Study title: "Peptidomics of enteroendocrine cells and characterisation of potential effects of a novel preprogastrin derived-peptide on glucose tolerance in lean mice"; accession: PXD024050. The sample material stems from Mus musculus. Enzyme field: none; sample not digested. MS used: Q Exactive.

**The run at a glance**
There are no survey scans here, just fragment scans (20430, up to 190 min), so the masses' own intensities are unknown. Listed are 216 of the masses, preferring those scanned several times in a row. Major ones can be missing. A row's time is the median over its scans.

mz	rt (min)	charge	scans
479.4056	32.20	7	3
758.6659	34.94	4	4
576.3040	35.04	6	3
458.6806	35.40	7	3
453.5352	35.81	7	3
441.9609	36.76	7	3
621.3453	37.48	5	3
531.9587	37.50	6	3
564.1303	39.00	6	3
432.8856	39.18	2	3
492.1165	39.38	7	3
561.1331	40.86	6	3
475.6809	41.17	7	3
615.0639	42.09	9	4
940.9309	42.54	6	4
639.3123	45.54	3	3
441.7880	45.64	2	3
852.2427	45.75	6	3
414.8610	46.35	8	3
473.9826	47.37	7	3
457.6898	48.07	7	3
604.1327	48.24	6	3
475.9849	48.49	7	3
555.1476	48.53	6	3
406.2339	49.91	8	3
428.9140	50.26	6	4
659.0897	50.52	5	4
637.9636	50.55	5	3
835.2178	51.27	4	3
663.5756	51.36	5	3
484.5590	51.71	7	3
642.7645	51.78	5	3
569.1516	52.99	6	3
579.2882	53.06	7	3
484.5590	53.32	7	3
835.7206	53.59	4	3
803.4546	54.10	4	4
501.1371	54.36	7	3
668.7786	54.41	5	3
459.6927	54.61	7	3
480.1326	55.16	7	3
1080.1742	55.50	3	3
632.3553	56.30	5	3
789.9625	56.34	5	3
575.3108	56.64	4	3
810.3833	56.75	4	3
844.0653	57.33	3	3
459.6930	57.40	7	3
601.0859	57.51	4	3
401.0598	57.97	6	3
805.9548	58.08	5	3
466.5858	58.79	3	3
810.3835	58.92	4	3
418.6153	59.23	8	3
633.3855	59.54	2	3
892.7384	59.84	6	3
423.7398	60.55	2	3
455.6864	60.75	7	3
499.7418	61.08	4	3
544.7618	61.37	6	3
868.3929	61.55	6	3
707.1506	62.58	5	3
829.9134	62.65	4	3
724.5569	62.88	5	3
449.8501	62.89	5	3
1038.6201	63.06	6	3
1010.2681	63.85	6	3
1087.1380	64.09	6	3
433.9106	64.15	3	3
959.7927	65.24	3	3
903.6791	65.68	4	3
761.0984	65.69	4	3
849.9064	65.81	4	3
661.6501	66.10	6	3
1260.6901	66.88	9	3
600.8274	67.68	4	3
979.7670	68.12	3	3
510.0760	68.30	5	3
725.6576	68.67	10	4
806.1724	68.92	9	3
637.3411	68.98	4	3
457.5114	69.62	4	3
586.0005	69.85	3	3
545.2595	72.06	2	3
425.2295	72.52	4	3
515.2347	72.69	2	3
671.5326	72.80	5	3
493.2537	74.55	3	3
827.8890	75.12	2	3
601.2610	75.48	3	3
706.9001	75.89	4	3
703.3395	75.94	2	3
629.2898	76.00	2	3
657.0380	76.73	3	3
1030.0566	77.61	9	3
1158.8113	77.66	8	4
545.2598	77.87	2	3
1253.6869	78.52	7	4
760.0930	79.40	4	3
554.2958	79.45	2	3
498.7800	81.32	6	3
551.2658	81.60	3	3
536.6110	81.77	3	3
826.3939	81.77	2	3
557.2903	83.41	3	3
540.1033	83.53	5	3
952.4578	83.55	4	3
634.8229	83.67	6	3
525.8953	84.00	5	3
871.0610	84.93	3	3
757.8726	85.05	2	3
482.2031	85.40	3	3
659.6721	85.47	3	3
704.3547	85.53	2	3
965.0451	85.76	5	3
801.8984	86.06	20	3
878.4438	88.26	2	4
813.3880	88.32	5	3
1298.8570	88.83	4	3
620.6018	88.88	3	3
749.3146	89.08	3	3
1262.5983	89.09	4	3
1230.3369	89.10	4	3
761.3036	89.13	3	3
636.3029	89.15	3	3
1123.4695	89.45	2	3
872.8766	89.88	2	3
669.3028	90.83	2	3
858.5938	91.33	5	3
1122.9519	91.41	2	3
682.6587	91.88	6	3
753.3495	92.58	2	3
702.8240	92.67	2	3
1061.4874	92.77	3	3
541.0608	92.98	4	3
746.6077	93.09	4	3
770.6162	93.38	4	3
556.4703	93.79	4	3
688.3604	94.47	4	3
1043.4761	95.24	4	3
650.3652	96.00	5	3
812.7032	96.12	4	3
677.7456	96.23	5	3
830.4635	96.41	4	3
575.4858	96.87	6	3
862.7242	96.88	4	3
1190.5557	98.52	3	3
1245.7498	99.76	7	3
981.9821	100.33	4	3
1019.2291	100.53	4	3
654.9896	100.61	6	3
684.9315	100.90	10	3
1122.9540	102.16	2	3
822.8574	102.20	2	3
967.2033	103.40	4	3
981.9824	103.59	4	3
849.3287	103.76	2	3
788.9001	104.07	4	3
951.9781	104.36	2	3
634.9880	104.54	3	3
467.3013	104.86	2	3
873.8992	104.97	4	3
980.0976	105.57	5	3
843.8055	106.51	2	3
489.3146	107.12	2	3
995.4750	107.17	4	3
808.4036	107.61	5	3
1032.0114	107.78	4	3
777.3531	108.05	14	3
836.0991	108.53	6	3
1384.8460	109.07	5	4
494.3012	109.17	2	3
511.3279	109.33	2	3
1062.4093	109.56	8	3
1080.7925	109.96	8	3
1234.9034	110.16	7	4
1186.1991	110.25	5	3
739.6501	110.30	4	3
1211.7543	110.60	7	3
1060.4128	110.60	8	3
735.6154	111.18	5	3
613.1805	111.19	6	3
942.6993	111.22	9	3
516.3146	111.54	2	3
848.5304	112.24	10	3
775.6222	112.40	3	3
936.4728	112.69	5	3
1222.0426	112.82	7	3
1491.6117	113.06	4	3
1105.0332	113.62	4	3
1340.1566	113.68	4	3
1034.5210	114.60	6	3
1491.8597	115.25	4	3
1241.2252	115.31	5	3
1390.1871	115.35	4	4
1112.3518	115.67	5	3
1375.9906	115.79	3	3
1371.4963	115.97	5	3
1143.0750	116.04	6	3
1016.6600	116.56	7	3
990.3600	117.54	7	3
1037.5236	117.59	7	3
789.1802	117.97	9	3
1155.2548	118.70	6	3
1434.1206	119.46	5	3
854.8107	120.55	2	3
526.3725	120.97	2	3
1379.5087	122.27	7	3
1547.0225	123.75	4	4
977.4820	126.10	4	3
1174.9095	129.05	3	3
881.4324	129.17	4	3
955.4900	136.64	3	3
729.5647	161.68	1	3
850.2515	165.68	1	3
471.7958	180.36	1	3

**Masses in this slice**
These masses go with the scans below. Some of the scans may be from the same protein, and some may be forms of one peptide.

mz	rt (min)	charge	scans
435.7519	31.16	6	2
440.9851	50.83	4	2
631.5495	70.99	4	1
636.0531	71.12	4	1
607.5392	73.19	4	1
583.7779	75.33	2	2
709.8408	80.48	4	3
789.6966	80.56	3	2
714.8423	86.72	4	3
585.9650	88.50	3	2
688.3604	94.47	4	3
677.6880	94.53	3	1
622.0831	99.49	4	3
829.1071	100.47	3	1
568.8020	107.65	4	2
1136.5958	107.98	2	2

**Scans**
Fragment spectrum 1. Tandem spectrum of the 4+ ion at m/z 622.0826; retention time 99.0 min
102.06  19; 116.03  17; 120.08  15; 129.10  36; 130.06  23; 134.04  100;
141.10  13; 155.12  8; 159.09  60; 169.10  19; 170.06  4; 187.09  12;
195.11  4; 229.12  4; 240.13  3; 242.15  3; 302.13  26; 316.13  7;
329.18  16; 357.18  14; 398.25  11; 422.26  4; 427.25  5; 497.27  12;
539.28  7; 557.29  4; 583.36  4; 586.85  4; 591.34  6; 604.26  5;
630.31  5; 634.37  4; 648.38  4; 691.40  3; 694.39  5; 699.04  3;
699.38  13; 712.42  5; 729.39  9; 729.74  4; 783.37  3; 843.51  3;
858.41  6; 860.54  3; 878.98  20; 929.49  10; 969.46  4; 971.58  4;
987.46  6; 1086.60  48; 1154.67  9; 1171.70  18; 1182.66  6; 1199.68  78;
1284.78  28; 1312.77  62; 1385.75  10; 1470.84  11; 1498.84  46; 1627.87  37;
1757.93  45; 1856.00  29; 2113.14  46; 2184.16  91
Likeliest peptide: GRALGKFLQDILWEEVKEAPAD
Assignment confidence: high, 99%
From: Appetite-regulating hormone (Ghrl, Q9EQX0)
Identified fragments:
102.06: immonium E
116.03: y1-H2O
120.08: immonium F
134.04: y1
141.10: internal-AP-CO
159.09: immonium W
169.10: internal-AP
229.12: internal-DI
240.13: internal-APA
242.15: internal-LQ
302.13: y3
316.13: internal-WE
329.18: internal-KEA
357.18: internal-LQD
398.25: b4
422.26: b8++
583.36: b6
591.34: b11-H2O++
630.31: y6
648.38: b12-NH3++
712.42: b7-H2O
843.51: b8
858.41: y8
878.98: b15++
969.46: y9-H2O
971.58: b9
987.46: y9
1086.60: b10
1171.70: a11
1182.66: b11-NH3
1199.68: b11
1284.78: a12
1312.77: b12
1470.84: a13
1498.84: b13
1627.87: b14
1856.00: b16
2113.14: b18
2184.16: b19

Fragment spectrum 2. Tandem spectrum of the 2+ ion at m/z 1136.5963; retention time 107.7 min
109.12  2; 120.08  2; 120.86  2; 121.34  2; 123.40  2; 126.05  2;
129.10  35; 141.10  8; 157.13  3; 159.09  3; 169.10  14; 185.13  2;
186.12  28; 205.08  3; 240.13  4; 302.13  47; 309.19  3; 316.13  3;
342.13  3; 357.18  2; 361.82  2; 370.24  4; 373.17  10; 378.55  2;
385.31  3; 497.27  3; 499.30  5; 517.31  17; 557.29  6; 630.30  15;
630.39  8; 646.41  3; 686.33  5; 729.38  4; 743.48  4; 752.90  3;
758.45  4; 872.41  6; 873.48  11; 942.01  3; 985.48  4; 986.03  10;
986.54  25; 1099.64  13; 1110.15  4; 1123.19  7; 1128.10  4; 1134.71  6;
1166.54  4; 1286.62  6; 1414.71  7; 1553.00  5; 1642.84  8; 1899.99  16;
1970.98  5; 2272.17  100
Relative to scan 1, this peptide measures about 213.12 Da lighter. Recurring here: scan 1's y3 and y6. Moved by the same mass: that scan's b4 to 185.13 (b2 here), b6 to 370.24 (b4 here), b8 to 630.39 (b6 here), b9 to 758.45 (b7 here), b10 to 873.48 (b8 here).
Likeliest peptide: ALGKFLQDILWEEVKEAPAD
Assignment confidence: high, 99%
From: Appetite-regulating hormone (Ghrl, Q9EQX0)
Identified fragments:
120.08: immonium F
157.13: a2
159.09: immonium W
185.13: b2
205.08: y2
240.13: internal-APA
302.13: y3
357.18: internal-LQD
370.24: b4
373.17: y4
499.30: b5-H2O
517.31: b5
630.30: y6
630.39: b6
729.38: y7
758.45: b7
873.48: b8
942.01: b16-NH3++
986.03: b17++
1099.64: b10
1286.62: y11
1899.99: b16
2272.17: parent

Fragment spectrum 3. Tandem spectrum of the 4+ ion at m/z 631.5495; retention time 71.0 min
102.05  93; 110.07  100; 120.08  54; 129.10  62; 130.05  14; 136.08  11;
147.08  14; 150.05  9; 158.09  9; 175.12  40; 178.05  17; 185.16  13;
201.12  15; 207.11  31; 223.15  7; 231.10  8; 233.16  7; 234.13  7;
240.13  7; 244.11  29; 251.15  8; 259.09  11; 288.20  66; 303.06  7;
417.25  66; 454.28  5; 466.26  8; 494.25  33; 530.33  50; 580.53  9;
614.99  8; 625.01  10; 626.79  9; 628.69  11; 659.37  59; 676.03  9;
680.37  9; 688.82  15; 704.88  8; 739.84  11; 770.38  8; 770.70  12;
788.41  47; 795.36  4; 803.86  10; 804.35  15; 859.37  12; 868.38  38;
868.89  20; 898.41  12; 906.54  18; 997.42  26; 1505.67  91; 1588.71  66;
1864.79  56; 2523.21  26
Likeliest peptide: GWLHPEDRGQAEETEEELEIR
Assignment confidence: high, 99%
From: Appetite-regulating hormone (Ghrl, Q9EQX0)
Identified fragments:
102.05: immonium E
110.07: immonium H
158.09: y1-NH3
175.12: y1
223.15: internal-LH-CO
231.10: internal-ET
244.11: b2
251.15: internal-LH
259.09: internal-EE
288.20: y2
417.25: y3
494.25: b4
530.33: y4
659.37: y5
688.82: b12++
788.41: y6
803.86: b14++
859.37: b15-H2O++
868.38: b15++
997.42: b17++
1505.67: b13
1588.71: b14-H2O
1864.79: b16

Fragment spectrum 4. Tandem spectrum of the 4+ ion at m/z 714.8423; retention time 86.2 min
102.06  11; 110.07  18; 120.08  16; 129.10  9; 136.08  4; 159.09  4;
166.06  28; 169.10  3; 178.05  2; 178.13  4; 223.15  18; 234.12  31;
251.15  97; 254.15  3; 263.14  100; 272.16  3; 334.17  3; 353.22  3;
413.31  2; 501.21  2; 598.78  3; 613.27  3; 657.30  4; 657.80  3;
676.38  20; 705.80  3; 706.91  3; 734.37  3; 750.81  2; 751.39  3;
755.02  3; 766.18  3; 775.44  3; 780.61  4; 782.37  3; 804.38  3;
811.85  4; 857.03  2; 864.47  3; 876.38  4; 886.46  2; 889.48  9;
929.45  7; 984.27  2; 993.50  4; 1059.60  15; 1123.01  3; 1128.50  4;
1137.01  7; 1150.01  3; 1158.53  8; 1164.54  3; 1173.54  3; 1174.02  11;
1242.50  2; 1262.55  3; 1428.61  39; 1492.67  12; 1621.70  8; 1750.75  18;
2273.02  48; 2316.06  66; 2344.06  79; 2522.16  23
Likeliest peptide: LHPEDRGQAEETEEELEIRFNAPF
Assignment confidence: fairly high, 90%
From: Appetite-regulating hormone (Ghrl, Q9EQX0)
Identified fragments:
102.06: immonium E
110.07: immonium H
120.08: immonium F
223.15: a2
251.15: b2
263.14: y2
334.17: y3
501.21: internal-EEEL
734.37: y6-NH3
751.39: y6
864.47: y7
993.50: y8
1123.01: b19-NH3++
1262.55: b11
1492.67: b13
1621.70: b14
1750.75: b15

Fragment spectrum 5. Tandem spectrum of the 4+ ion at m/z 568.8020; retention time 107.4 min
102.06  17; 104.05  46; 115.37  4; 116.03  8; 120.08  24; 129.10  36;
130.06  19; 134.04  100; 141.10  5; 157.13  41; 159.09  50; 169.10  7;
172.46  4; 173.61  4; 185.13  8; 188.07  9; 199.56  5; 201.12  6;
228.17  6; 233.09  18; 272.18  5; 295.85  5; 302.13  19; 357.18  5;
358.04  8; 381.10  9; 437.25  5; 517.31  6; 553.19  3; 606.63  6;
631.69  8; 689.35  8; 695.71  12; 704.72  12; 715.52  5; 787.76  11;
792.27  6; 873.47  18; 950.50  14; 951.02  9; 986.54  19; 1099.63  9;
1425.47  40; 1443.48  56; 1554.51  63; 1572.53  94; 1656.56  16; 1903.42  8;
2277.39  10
The same neutral mass as scan 2, in a different charge state and at about the same time. The peaks in common include that scan's b2, b5, b8 and y3.
Likeliest peptide: ALGKFLQDILWEEVKEAPAD
Assignment confidence: fairly high, 90%
From: Appetite-regulating hormone (Ghrl, Q9EQX0)
Identified fragments:
102.06: immonium E
116.03: y1-H2O
120.08: immonium F
134.04: y1
157.13: a2
159.09: immonium W
185.13: b2
302.13: y3
437.25: b8++
517.31: b5
873.47: b8

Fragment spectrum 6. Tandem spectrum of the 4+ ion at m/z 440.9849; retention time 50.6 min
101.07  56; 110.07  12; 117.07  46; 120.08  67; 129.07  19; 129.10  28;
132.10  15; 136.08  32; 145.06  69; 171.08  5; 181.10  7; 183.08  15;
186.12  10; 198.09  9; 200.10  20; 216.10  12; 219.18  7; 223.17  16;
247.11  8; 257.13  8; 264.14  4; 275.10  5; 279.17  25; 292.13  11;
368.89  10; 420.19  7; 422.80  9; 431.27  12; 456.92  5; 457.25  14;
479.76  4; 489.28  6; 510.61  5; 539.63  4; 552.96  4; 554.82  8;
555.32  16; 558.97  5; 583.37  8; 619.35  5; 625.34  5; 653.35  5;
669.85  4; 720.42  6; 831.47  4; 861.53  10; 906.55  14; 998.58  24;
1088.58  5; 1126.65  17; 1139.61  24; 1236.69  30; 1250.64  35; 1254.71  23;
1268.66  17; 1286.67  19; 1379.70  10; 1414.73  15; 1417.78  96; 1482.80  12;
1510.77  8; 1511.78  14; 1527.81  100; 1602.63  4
Likeliest peptide: SGAQYQQHGRALGKFL
Assignment confidence: high, 99%
From: Appetite-regulating hormone (Ghrl, Q9EQX0)
Identified fragments:
101.07: immonium Q
110.07: immonium H
117.07: a2
120.08: immonium F
129.07: internal-GA
132.10: y1
136.08: immonium Y
145.06: b2
186.12: internal-GK
198.09: b3-H2O
200.10: internal-AQ
216.10: b3
257.13: internal-QQ
264.14: internal-QY-CO
279.17: y2
292.13: internal-QY
420.19: internal-QYQ
431.27: y8++
539.63: y14+++
555.32: y10-NH3++
619.35: y11-NH3++
861.53: y8
998.58: y9
1126.65: y10
1254.71: y11
1417.78: y12

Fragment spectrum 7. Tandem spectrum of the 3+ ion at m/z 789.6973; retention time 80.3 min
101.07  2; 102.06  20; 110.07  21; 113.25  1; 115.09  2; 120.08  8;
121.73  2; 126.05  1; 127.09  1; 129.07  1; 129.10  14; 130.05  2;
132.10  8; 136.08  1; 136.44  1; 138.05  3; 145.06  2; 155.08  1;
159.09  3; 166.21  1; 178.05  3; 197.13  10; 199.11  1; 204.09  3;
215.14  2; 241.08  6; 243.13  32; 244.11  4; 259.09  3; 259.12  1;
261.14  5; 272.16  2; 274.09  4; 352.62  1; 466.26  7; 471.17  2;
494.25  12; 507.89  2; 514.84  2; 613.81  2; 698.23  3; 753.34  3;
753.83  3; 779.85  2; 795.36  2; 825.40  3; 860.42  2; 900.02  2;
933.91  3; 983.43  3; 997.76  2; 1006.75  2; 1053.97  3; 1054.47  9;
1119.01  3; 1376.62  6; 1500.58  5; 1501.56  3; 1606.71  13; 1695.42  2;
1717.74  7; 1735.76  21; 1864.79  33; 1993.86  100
Relative to scan 3, the neutral mass is about 156.10 Da lighter. Shared peaks include that scan's b2, b4 and b16. Shifted by that mass: scan 3's y2 to 132.10 (y1 here), y3 to 261.14 (y2 here).
Likeliest peptide: GWLHPEDRGQAEETEEELEI
Assignment confidence: high, 99%
From: Appetite-regulating hormone (Ghrl, Q9EQX0)
Identified fragments:
101.07: immonium Q
102.06: immonium E
110.07: immonium H
132.10: y1
159.09: immonium W
241.08: internal-EE-H2O
243.13: y2-H2O
244.11: b2
259.09: internal-EE
261.14: y2
466.26: a4
494.25: b4
753.34: b13++
795.36: b14-NH3++
1053.97: b18++
1376.62: b12
1606.71: b14
1717.74: b15-H2O
1735.76: b15
1864.79: b16
1993.86: b17

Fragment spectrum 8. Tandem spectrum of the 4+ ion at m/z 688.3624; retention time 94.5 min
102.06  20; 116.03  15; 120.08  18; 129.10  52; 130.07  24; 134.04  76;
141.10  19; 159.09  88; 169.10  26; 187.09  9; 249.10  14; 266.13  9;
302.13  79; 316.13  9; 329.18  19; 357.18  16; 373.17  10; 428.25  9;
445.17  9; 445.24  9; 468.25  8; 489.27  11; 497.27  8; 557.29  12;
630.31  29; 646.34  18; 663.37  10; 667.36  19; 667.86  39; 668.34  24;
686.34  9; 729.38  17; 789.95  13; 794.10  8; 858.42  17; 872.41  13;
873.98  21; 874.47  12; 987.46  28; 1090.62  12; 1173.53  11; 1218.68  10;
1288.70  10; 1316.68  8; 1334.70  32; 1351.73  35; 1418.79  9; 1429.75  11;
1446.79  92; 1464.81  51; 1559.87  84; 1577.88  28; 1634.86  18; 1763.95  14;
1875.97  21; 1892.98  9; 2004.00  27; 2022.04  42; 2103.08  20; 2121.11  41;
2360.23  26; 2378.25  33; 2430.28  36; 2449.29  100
Against scan 1, the neutral mass is about 265.12 Da heavier. Shared peaks include that scan's y1, y3, y6, y8 and y9. Shifted by that mass: scan 1's b4 to 663.37 (b6 here), b10 to 1351.73 (b12 here), b11 to 1464.81 (b13 here), b12 to 1577.88 (b14 here), b13 to 1763.95 (b15 here).
Likeliest peptide: QHGRALGKFLQDILWEEVKEAPAD
Assignment confidence: high, 99%
From: Appetite-regulating hormone (Ghrl, Q9EQX0)
Identified fragments:
102.06: immonium E
116.03: y1-H2O
120.08: immonium F
134.04: y1
141.10: internal-AP-CO
159.09: immonium W
169.10: internal-AP
249.10: b2-NH3
266.13: b2
302.13: y3
316.13: internal-WE
329.18: internal-KEA
357.18: internal-LQD
373.17: y4
428.25: internal-VKEA
445.17: internal-WEE
489.27: b9-H2O++
630.31: y6
646.34: b6-NH3
663.37: b6
667.36: b12-H2O++
667.86: b12-NH3++
729.38: y7
858.42: y8
873.98: b15-NH3++
987.46: y9
1090.62: b10-H2O
1173.53: y10
1218.68: b11-H2O
1334.70: b12-NH3
1351.73: b12
1446.79: b13-H2O
1464.81: b13
1559.87: b14-H2O
1577.88: b14
1763.95: b15
1875.97: b16-NH3
1892.98: b16
2022.04: b17
2103.08: b18-H2O
2121.11: b18
2360.23: b20-H2O
2378.25: b20
2449.29: b21

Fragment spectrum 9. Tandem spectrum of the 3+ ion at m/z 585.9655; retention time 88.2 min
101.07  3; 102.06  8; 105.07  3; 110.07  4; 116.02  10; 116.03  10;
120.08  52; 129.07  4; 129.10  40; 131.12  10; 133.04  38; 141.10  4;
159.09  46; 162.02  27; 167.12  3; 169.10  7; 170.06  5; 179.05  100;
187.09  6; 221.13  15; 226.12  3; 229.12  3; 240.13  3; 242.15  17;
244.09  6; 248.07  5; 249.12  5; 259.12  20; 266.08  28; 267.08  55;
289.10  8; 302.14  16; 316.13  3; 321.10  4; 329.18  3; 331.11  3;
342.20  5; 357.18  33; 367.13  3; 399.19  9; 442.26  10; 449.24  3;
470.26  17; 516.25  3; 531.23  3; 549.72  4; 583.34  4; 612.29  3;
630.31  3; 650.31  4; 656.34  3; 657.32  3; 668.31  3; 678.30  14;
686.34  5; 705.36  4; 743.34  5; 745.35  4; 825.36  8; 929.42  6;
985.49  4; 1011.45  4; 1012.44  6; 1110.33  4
Compared with scan 2, this peptide measures about 516.30 Da lighter. Shared peaks include scan 2's y3 and y6. Moved by the same mass: that scan's b7 to 242.15 (b2 here), b8 to 357.18 (b3 here), b10 to 583.34 (b5 here).
Likeliest peptide: LQDILWEEVKEAPAD
Assignment confidence: fairly high, 90%
From: Appetite-regulating hormone (Ghrl, Q9EQX0)
Identified fragments:
101.07: immonium Q
102.06: immonium E
116.03: y1-H2O
159.09: immonium W
240.13: internal-APA
242.15: b2
302.14: y3
329.18: a3
342.20: internal-DIL
357.18: b3
442.26: a4
470.26: b4
583.34: b5
612.29: y6-H2O
630.31: y6

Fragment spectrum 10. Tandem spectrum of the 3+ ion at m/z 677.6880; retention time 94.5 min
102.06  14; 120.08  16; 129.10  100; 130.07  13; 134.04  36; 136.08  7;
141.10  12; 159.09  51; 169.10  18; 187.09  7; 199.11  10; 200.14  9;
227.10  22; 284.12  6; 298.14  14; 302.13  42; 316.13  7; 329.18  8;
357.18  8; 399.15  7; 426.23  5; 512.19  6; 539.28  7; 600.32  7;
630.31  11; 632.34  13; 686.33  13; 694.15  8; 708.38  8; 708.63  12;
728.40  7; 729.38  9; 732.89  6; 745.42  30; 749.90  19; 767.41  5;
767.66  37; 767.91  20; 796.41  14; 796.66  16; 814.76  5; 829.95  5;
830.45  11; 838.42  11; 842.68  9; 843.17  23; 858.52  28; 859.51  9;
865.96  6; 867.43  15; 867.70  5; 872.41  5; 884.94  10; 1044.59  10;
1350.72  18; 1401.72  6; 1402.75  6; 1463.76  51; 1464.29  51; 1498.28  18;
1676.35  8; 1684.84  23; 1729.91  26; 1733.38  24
Against scan 2, the neutral mass is about 241.14 Da lighter. Recurring here: scan 2's y3, y6 and y7. Shifted by that mass: scan 2's b8 to 632.34 (b5 here).
Likeliest peptide: KFLQDILWEEVKEAPAD
Assignment confidence: high, 99%
From: Appetite-regulating hormone (Ghrl, Q9EQX0)
Identified fragments:
102.06: immonium E
120.08: immonium F
134.04: y1
159.09: immonium W
284.12: y3-H2O
298.14: internal-EAP
302.13: y3
329.18: internal-KEA
357.18: internal-LQD
426.23: internal-KEAP
630.31: y6
632.34: b5
728.40: b6-NH3
729.38: y7
745.42: b6
829.95: b13++
1044.59: b8
1729.91: b14

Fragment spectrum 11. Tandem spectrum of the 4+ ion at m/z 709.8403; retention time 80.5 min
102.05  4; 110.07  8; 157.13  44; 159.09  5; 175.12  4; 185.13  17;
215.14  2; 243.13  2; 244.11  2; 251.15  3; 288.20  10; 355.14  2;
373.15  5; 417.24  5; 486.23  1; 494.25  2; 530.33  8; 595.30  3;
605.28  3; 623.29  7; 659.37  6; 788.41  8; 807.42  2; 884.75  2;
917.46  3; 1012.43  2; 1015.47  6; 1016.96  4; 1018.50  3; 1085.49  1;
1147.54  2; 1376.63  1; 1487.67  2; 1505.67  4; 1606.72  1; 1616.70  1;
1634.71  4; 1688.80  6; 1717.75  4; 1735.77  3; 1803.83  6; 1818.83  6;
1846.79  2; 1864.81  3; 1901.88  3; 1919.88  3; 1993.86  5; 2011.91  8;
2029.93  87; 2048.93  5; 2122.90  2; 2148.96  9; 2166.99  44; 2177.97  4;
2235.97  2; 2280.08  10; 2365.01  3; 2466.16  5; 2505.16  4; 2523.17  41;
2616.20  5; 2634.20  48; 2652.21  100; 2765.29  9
Relative to scan 3, the neutral mass is about 313.16 Da heavier. Shared peaks include scan 3's y1, y2, y3, y4, y5 and y6. Moved by the same mass: that scan's b4 to 807.42 (b7 here), b13 to 1818.83 (b16 here), b16 to 2177.97 (b19 here).
Likeliest peptide: ALEGWLHPEDRGQAEETEEELEIR
Assignment confidence: high, 99%
From: Appetite-regulating hormone (Ghrl, Q9EQX0)
Identified fragments:
110.07: immonium H
157.13: a2
159.09: immonium W
175.12: y1
185.13: b2
215.14: internal-LE-CO
243.13: internal-LE
244.11: internal-GW
251.15: internal-LH
288.20: y2
355.14: internal-EGW-H2O
373.15: internal-EGW
417.24: y3
486.23: internal-LEGW
494.25: internal-GWLH
530.33: y4
659.37: y5
788.41: y6
807.42: b7
884.75: y22+++
917.46: y7
1015.47: y17++
1018.50: y8
1147.54: y9
1688.80: y14
1803.83: y15
1818.83: b16
1901.88: b17-H2O
1919.88: b17
2011.91: y17-H2O
2029.93: y17
2048.93: b18
2148.96: y18-H2O
2166.99: y18
2177.97: b19
2280.08: y19
2466.16: y20
2505.16: y21-H2O
2523.17: y21
2634.20: y22-H2O
2652.21: y22
2765.29: y23

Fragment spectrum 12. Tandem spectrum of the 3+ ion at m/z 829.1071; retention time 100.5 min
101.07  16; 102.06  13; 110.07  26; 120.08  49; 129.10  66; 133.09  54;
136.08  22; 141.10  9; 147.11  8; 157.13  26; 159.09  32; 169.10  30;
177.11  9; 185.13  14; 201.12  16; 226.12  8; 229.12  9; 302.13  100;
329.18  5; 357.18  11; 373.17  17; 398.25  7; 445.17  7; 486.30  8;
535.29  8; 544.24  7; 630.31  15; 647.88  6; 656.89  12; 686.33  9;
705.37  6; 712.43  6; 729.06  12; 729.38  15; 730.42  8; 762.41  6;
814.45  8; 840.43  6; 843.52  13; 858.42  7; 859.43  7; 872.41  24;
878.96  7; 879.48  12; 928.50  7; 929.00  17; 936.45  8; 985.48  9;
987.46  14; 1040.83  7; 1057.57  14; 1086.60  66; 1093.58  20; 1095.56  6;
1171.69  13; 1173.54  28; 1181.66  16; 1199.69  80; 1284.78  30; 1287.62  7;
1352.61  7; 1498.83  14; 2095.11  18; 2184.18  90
The same neutral mass as scan 1, in a different charge state, but 2 min later. Shared peaks include scan 1's b11, b13, b15++, b19, y3, y6, y8 and y9.
Likeliest peptide: GRALGKFLQDILWEEVKEAPAD
Assignment confidence: high, 99%
From: Appetite-regulating hormone (Ghrl, Q9EQX0)
Identified fragments:
101.07: immonium Q
102.06: immonium E
120.08: immonium F
141.10: internal-AP-CO
157.13: internal-AL-CO
159.09: immonium W
169.10: internal-AP
185.13: internal-AL
201.12: internal-DI-CO
229.12: internal-DI
302.13: y3
329.18: internal-KEA
357.18: internal-LQD
373.17: y4
398.25: b4
445.17: internal-WEE
486.30: b9++
535.29: b10-NH3++
544.24: internal-WEEV
630.31: y6
647.88: b12-H2O++
656.89: b12++
712.43: b7-H2O
729.38: y7
730.42: b7
814.45: b14++
840.43: y8-H2O
843.52: b8
858.42: y8
878.96: b15++
928.50: b16++
987.46: y9
1086.60: b10
1171.69: a11
1173.54: y10
1181.66: b11-H2O
1199.69: b11
1498.83: b13
2095.11: b18-H2O
2184.18: b19

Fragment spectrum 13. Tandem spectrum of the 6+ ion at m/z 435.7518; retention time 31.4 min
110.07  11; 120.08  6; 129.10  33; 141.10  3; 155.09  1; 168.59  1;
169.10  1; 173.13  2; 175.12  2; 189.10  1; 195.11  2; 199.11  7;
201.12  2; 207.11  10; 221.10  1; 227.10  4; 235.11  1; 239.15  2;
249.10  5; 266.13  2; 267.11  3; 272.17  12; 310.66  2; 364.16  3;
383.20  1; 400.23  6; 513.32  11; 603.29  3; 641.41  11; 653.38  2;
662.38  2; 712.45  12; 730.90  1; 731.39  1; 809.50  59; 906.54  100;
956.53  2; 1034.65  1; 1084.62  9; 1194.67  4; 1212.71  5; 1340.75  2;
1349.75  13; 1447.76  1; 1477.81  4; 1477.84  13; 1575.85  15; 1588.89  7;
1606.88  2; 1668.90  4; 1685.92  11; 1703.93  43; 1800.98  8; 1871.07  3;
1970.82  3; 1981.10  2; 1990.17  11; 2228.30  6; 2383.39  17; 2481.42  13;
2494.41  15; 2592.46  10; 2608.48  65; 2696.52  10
Likeliest peptide: PEHQKAQQRKESKKPPAKLQPR
Assignment confidence: high, 99%
From: Appetite-regulating hormone (Ghrl, Q9EQX0)
Identified fragments:
110.07: immonium H
141.10: internal-PA-CO
169.10: internal-PA
175.12: y1
195.11: internal-PP
199.11: a2
227.10: b2
249.10: internal-EH-H2O
266.13: internal-HQ
267.11: internal-EH
272.17: y2
310.66: b5++
364.16: b3
383.20: y3-NH3
400.23: y3
513.32: y4
603.29: b5-NH3
641.41: y5
712.45: y6
809.50: y7
906.54: y8
1034.65: y9
1447.76: b12
1575.85: b13
1685.92: b14-H2O
1703.93: b14
1800.98: b15
1990.17: y17
2228.30: y19-H2O
2383.39: y20
2494.41: y21-H2O

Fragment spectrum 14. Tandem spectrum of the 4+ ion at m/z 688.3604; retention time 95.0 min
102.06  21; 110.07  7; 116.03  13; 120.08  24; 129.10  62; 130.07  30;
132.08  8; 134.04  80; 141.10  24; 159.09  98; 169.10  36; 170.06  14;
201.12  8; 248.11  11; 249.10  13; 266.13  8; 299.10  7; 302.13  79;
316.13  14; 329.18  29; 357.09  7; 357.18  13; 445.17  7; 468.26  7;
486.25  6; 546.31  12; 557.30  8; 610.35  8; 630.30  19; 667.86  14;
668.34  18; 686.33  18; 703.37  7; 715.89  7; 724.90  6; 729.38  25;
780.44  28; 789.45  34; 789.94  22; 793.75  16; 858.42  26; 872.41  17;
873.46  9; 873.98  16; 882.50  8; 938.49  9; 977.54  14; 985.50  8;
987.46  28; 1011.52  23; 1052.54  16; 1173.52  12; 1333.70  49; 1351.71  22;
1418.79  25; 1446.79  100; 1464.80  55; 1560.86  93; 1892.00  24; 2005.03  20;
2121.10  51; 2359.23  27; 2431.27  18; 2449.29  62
The same precursor as scan 8. The peaks in common include that scan's b21, y1, y3, y6, y7, y8, y9 and y10.
Likeliest peptide: QHGRALGKFLQDILWEEVKEAPAD
Assignment confidence: fairly high, 90%
From: Appetite-regulating hormone (Ghrl, Q9EQX0)
Identified fragments:
102.06: immonium E
110.07: immonium H
116.03: y1-H2O
120.08: immonium F
134.04: y1
141.10: internal-AP-CO
159.09: immonium W
169.10: internal-AP
248.11: b2-H2O
249.10: b2-NH3
266.13: b2
302.13: y3
316.13: internal-WE
329.18: internal-KEA
357.18: internal-LQD
445.17: internal-WEE
486.25: internal-EEVK
546.31: b10-NH3++
610.35: b11-NH3++
630.30: y6
667.86: b12-NH3++
703.37: b7-NH3
729.38: y7
780.44: b14-H2O++
789.45: b14++
858.42: y8
873.98: b15-NH3++
882.50: b15++
938.49: b16-NH3++
977.54: b9-H2O
987.46: y9
1011.52: b17++
1052.54: b18-NH3++
1173.52: y10
1333.70: b12-H2O
1351.71: b12
1446.79: b13-H2O
1464.80: b13
1560.86: b14-NH3
2005.03: b17-NH3
2121.10: b18
2431.27: b21-H2O
2449.29: b21

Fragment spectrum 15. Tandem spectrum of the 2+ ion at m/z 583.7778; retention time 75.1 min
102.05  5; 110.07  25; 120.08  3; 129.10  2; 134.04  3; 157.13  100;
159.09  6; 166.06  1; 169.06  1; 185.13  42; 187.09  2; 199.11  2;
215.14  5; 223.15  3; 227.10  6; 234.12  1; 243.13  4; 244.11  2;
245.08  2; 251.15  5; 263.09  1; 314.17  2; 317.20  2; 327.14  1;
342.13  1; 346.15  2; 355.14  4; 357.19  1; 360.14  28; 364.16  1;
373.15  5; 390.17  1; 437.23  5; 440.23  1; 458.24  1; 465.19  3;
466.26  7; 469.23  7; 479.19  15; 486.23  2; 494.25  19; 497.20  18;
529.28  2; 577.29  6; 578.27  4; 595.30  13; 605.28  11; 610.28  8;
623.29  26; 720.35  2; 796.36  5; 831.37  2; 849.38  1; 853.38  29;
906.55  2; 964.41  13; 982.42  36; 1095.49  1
Compared with scan 11, this peptide measures about 1669.79 Da lighter. Recurring here: scan 11's b2. Shifted by that mass: scan 11's y15 to 134.04 (y1 here), y17 to 360.14 (y3 here), y18 to 497.20 (y4 here), y19 to 610.28 (y5 here), y20 to 796.36 (y6 here).
Likeliest peptide: ALEGWLHPED
Assignment confidence: high, 99%
From: Appetite-regulating hormone (Ghrl, Q9EQX0)
Identified fragments:
102.05: immonium E
110.07: immonium H
134.04: y1
157.13: a2
159.09: immonium W
185.13: b2
199.11: internal-PE-CO
215.14: internal-LE-CO
223.15: internal-LH-CO
227.10: internal-PE
243.13: internal-LE
244.11: internal-GW
245.08: y2-H2O
251.15: internal-LH
263.09: y2
314.17: b3
342.13: y3-H2O
346.15: internal-HPE-H2O
355.14: internal-EGW-H2O
357.19: internal-GWL
360.14: y3
364.16: internal-HPE
373.15: internal-EGW
437.23: internal-WLH
479.19: y4-H2O
486.23: internal-LEGW
494.25: internal-GWLH
497.20: y4
610.28: y5
796.36: y6
853.38: y7
964.41: y8-H2O
982.42: y8

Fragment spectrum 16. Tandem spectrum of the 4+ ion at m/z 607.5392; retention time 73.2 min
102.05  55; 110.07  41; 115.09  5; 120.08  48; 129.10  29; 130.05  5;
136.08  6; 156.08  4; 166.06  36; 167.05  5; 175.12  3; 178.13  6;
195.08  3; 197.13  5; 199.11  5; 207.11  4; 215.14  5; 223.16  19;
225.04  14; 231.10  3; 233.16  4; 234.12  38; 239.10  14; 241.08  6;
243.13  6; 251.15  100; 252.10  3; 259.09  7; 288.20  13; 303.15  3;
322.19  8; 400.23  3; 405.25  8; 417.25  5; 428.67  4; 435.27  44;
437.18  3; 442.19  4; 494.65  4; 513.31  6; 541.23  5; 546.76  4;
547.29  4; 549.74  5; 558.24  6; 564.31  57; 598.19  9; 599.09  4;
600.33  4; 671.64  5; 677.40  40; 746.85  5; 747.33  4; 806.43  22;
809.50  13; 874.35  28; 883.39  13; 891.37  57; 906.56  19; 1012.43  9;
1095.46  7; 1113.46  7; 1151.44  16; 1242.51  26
Likeliest peptide: LHPEDRGQAEETEEELEIRF
Assignment confidence: fairly high, 90%
From: Appetite-regulating hormone (Ghrl, Q9EQX0)
Identified fragments:
102.05: immonium E
110.07: immonium H
120.08: immonium F
215.14: internal-EL-CO
223.16: a2
231.10: internal-ET
241.08: internal-EE-H2O
243.13: internal-EL
251.15: b2
259.09: internal-EE
322.19: y2
435.27: y3
547.29: y4-NH3
564.31: y4
677.40: y5
746.85: b13++
806.43: y6

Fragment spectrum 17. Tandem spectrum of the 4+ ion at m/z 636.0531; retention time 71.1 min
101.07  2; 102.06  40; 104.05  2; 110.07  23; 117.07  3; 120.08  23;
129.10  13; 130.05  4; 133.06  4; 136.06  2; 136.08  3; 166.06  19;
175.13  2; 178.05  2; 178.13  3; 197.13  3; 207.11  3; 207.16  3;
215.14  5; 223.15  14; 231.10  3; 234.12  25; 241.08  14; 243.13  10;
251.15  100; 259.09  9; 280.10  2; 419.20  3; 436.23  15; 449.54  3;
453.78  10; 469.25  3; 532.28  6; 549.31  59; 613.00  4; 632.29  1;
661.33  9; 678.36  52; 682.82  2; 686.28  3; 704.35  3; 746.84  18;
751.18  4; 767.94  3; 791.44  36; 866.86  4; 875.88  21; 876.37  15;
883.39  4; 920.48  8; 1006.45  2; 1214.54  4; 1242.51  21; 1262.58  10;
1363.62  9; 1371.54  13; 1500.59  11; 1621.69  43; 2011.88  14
Against scan 16, the neutral mass is about 114.06 Da heavier. The peaks in common include scan 16's b2 and b13++. Shifted by that mass: scan 16's y4 to 678.36 (y5 here), y5 to 791.44 (y6 here), y6 to 920.48 (y7 here).
Likeliest peptide: LHPEDRGQAEETEEELEIRFN
Assignment confidence: high, 99%
From: Appetite-regulating hormone (Ghrl, Q9EQX0)
Identified fragments:
101.07: immonium Q
102.06: immonium E
110.07: immonium H
120.08: immonium F
133.06: y1
215.14: internal-EL-CO
223.15: a2
231.10: internal-ET
241.08: internal-EE-H2O
243.13: internal-EL
251.15: b2
259.09: internal-EE
419.20: y3-NH3
436.23: y3
532.28: y4-NH3
549.31: y4
661.33: y5-NH3
678.36: y5
746.84: b13++
791.44: y6
875.88: b15++
920.48: y7
1262.58: b11
1363.62: b12
1621.69: b14

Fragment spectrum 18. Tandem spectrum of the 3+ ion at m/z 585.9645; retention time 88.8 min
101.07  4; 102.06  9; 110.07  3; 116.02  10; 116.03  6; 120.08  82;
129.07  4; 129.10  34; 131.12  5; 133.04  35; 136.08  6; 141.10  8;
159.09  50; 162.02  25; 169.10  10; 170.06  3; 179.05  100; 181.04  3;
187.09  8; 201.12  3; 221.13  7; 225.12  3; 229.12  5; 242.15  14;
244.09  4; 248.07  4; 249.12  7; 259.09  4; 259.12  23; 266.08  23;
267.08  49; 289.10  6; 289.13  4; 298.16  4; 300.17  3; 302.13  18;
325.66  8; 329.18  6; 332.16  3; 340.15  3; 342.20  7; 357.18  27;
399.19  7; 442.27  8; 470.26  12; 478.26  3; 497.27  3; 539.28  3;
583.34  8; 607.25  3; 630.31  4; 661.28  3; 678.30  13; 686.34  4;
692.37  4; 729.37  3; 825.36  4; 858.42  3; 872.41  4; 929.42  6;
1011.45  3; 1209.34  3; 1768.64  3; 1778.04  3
Same precursor as scan 9. Shared peaks include scan 9's b2, b3, b4, b5, y3 and y6.
Likeliest peptide: LQDILWEEVKEAPAD
Assignment confidence: high, 99%
From: Appetite-regulating hormone (Ghrl, Q9EQX0)
Identified fragments:
101.07: immonium Q
102.06: immonium E
116.03: y1-H2O
159.09: immonium W
225.12: b2-NH3
242.15: b2
302.13: y3
329.18: a3
340.15: b3-NH3
342.20: internal-DIL
357.18: b3
442.27: a4
470.26: b4
583.34: b5
630.31: y6
692.37: b11++
729.37: y7
858.42: y8

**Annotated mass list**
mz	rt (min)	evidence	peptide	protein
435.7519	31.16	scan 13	PEHQKAQQRKESKKPPAKLQPR	Ghrl
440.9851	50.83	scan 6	SGAQYQQHGRALGKFL	Ghrl
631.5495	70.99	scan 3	GWLHPEDRGQAEETEEELEIR	Ghrl
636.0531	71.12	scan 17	LHPEDRGQAEETEEELEIRFN	Ghrl
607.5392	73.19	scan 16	LHPEDRGQAEETEEELEIRF	Ghrl
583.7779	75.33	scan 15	ALEGWLHPED	Ghrl
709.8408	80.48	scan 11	ALEGWLHPEDRGQAEETEEELEIR	Ghrl
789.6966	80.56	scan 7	GWLHPEDRGQAEETEEELEI	Ghrl
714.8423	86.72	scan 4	LHPEDRGQAEETEEELEIRFNAPF	Ghrl
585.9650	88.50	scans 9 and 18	LQDILWEEVKEAPAD	Ghrl
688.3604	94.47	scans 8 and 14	QHGRALGKFLQDILWEEVKEAPAD	Ghrl
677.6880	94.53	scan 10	KFLQDILWEEVKEAPAD	Ghrl
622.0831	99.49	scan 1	GRALGKFLQDILWEEVKEAPAD	Ghrl
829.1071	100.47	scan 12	GRALGKFLQDILWEEVKEAPAD	Ghrl
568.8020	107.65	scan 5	ALGKFLQDILWEEVKEAPAD	Ghrl
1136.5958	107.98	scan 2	ALGKFLQDILWEEVKEAPAD	Ghrl

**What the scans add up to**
- Scans 1, 2, 3, 4, 5, 6, 7, 8, 9, 10, 11, 12, 13, 14, 15, 16, 17 and 18: 14 peptides of Appetite-regulating hormone (Ghrl, Q9EQX0). These scans cover residues 30-80 and 87-116 of its 117 residues.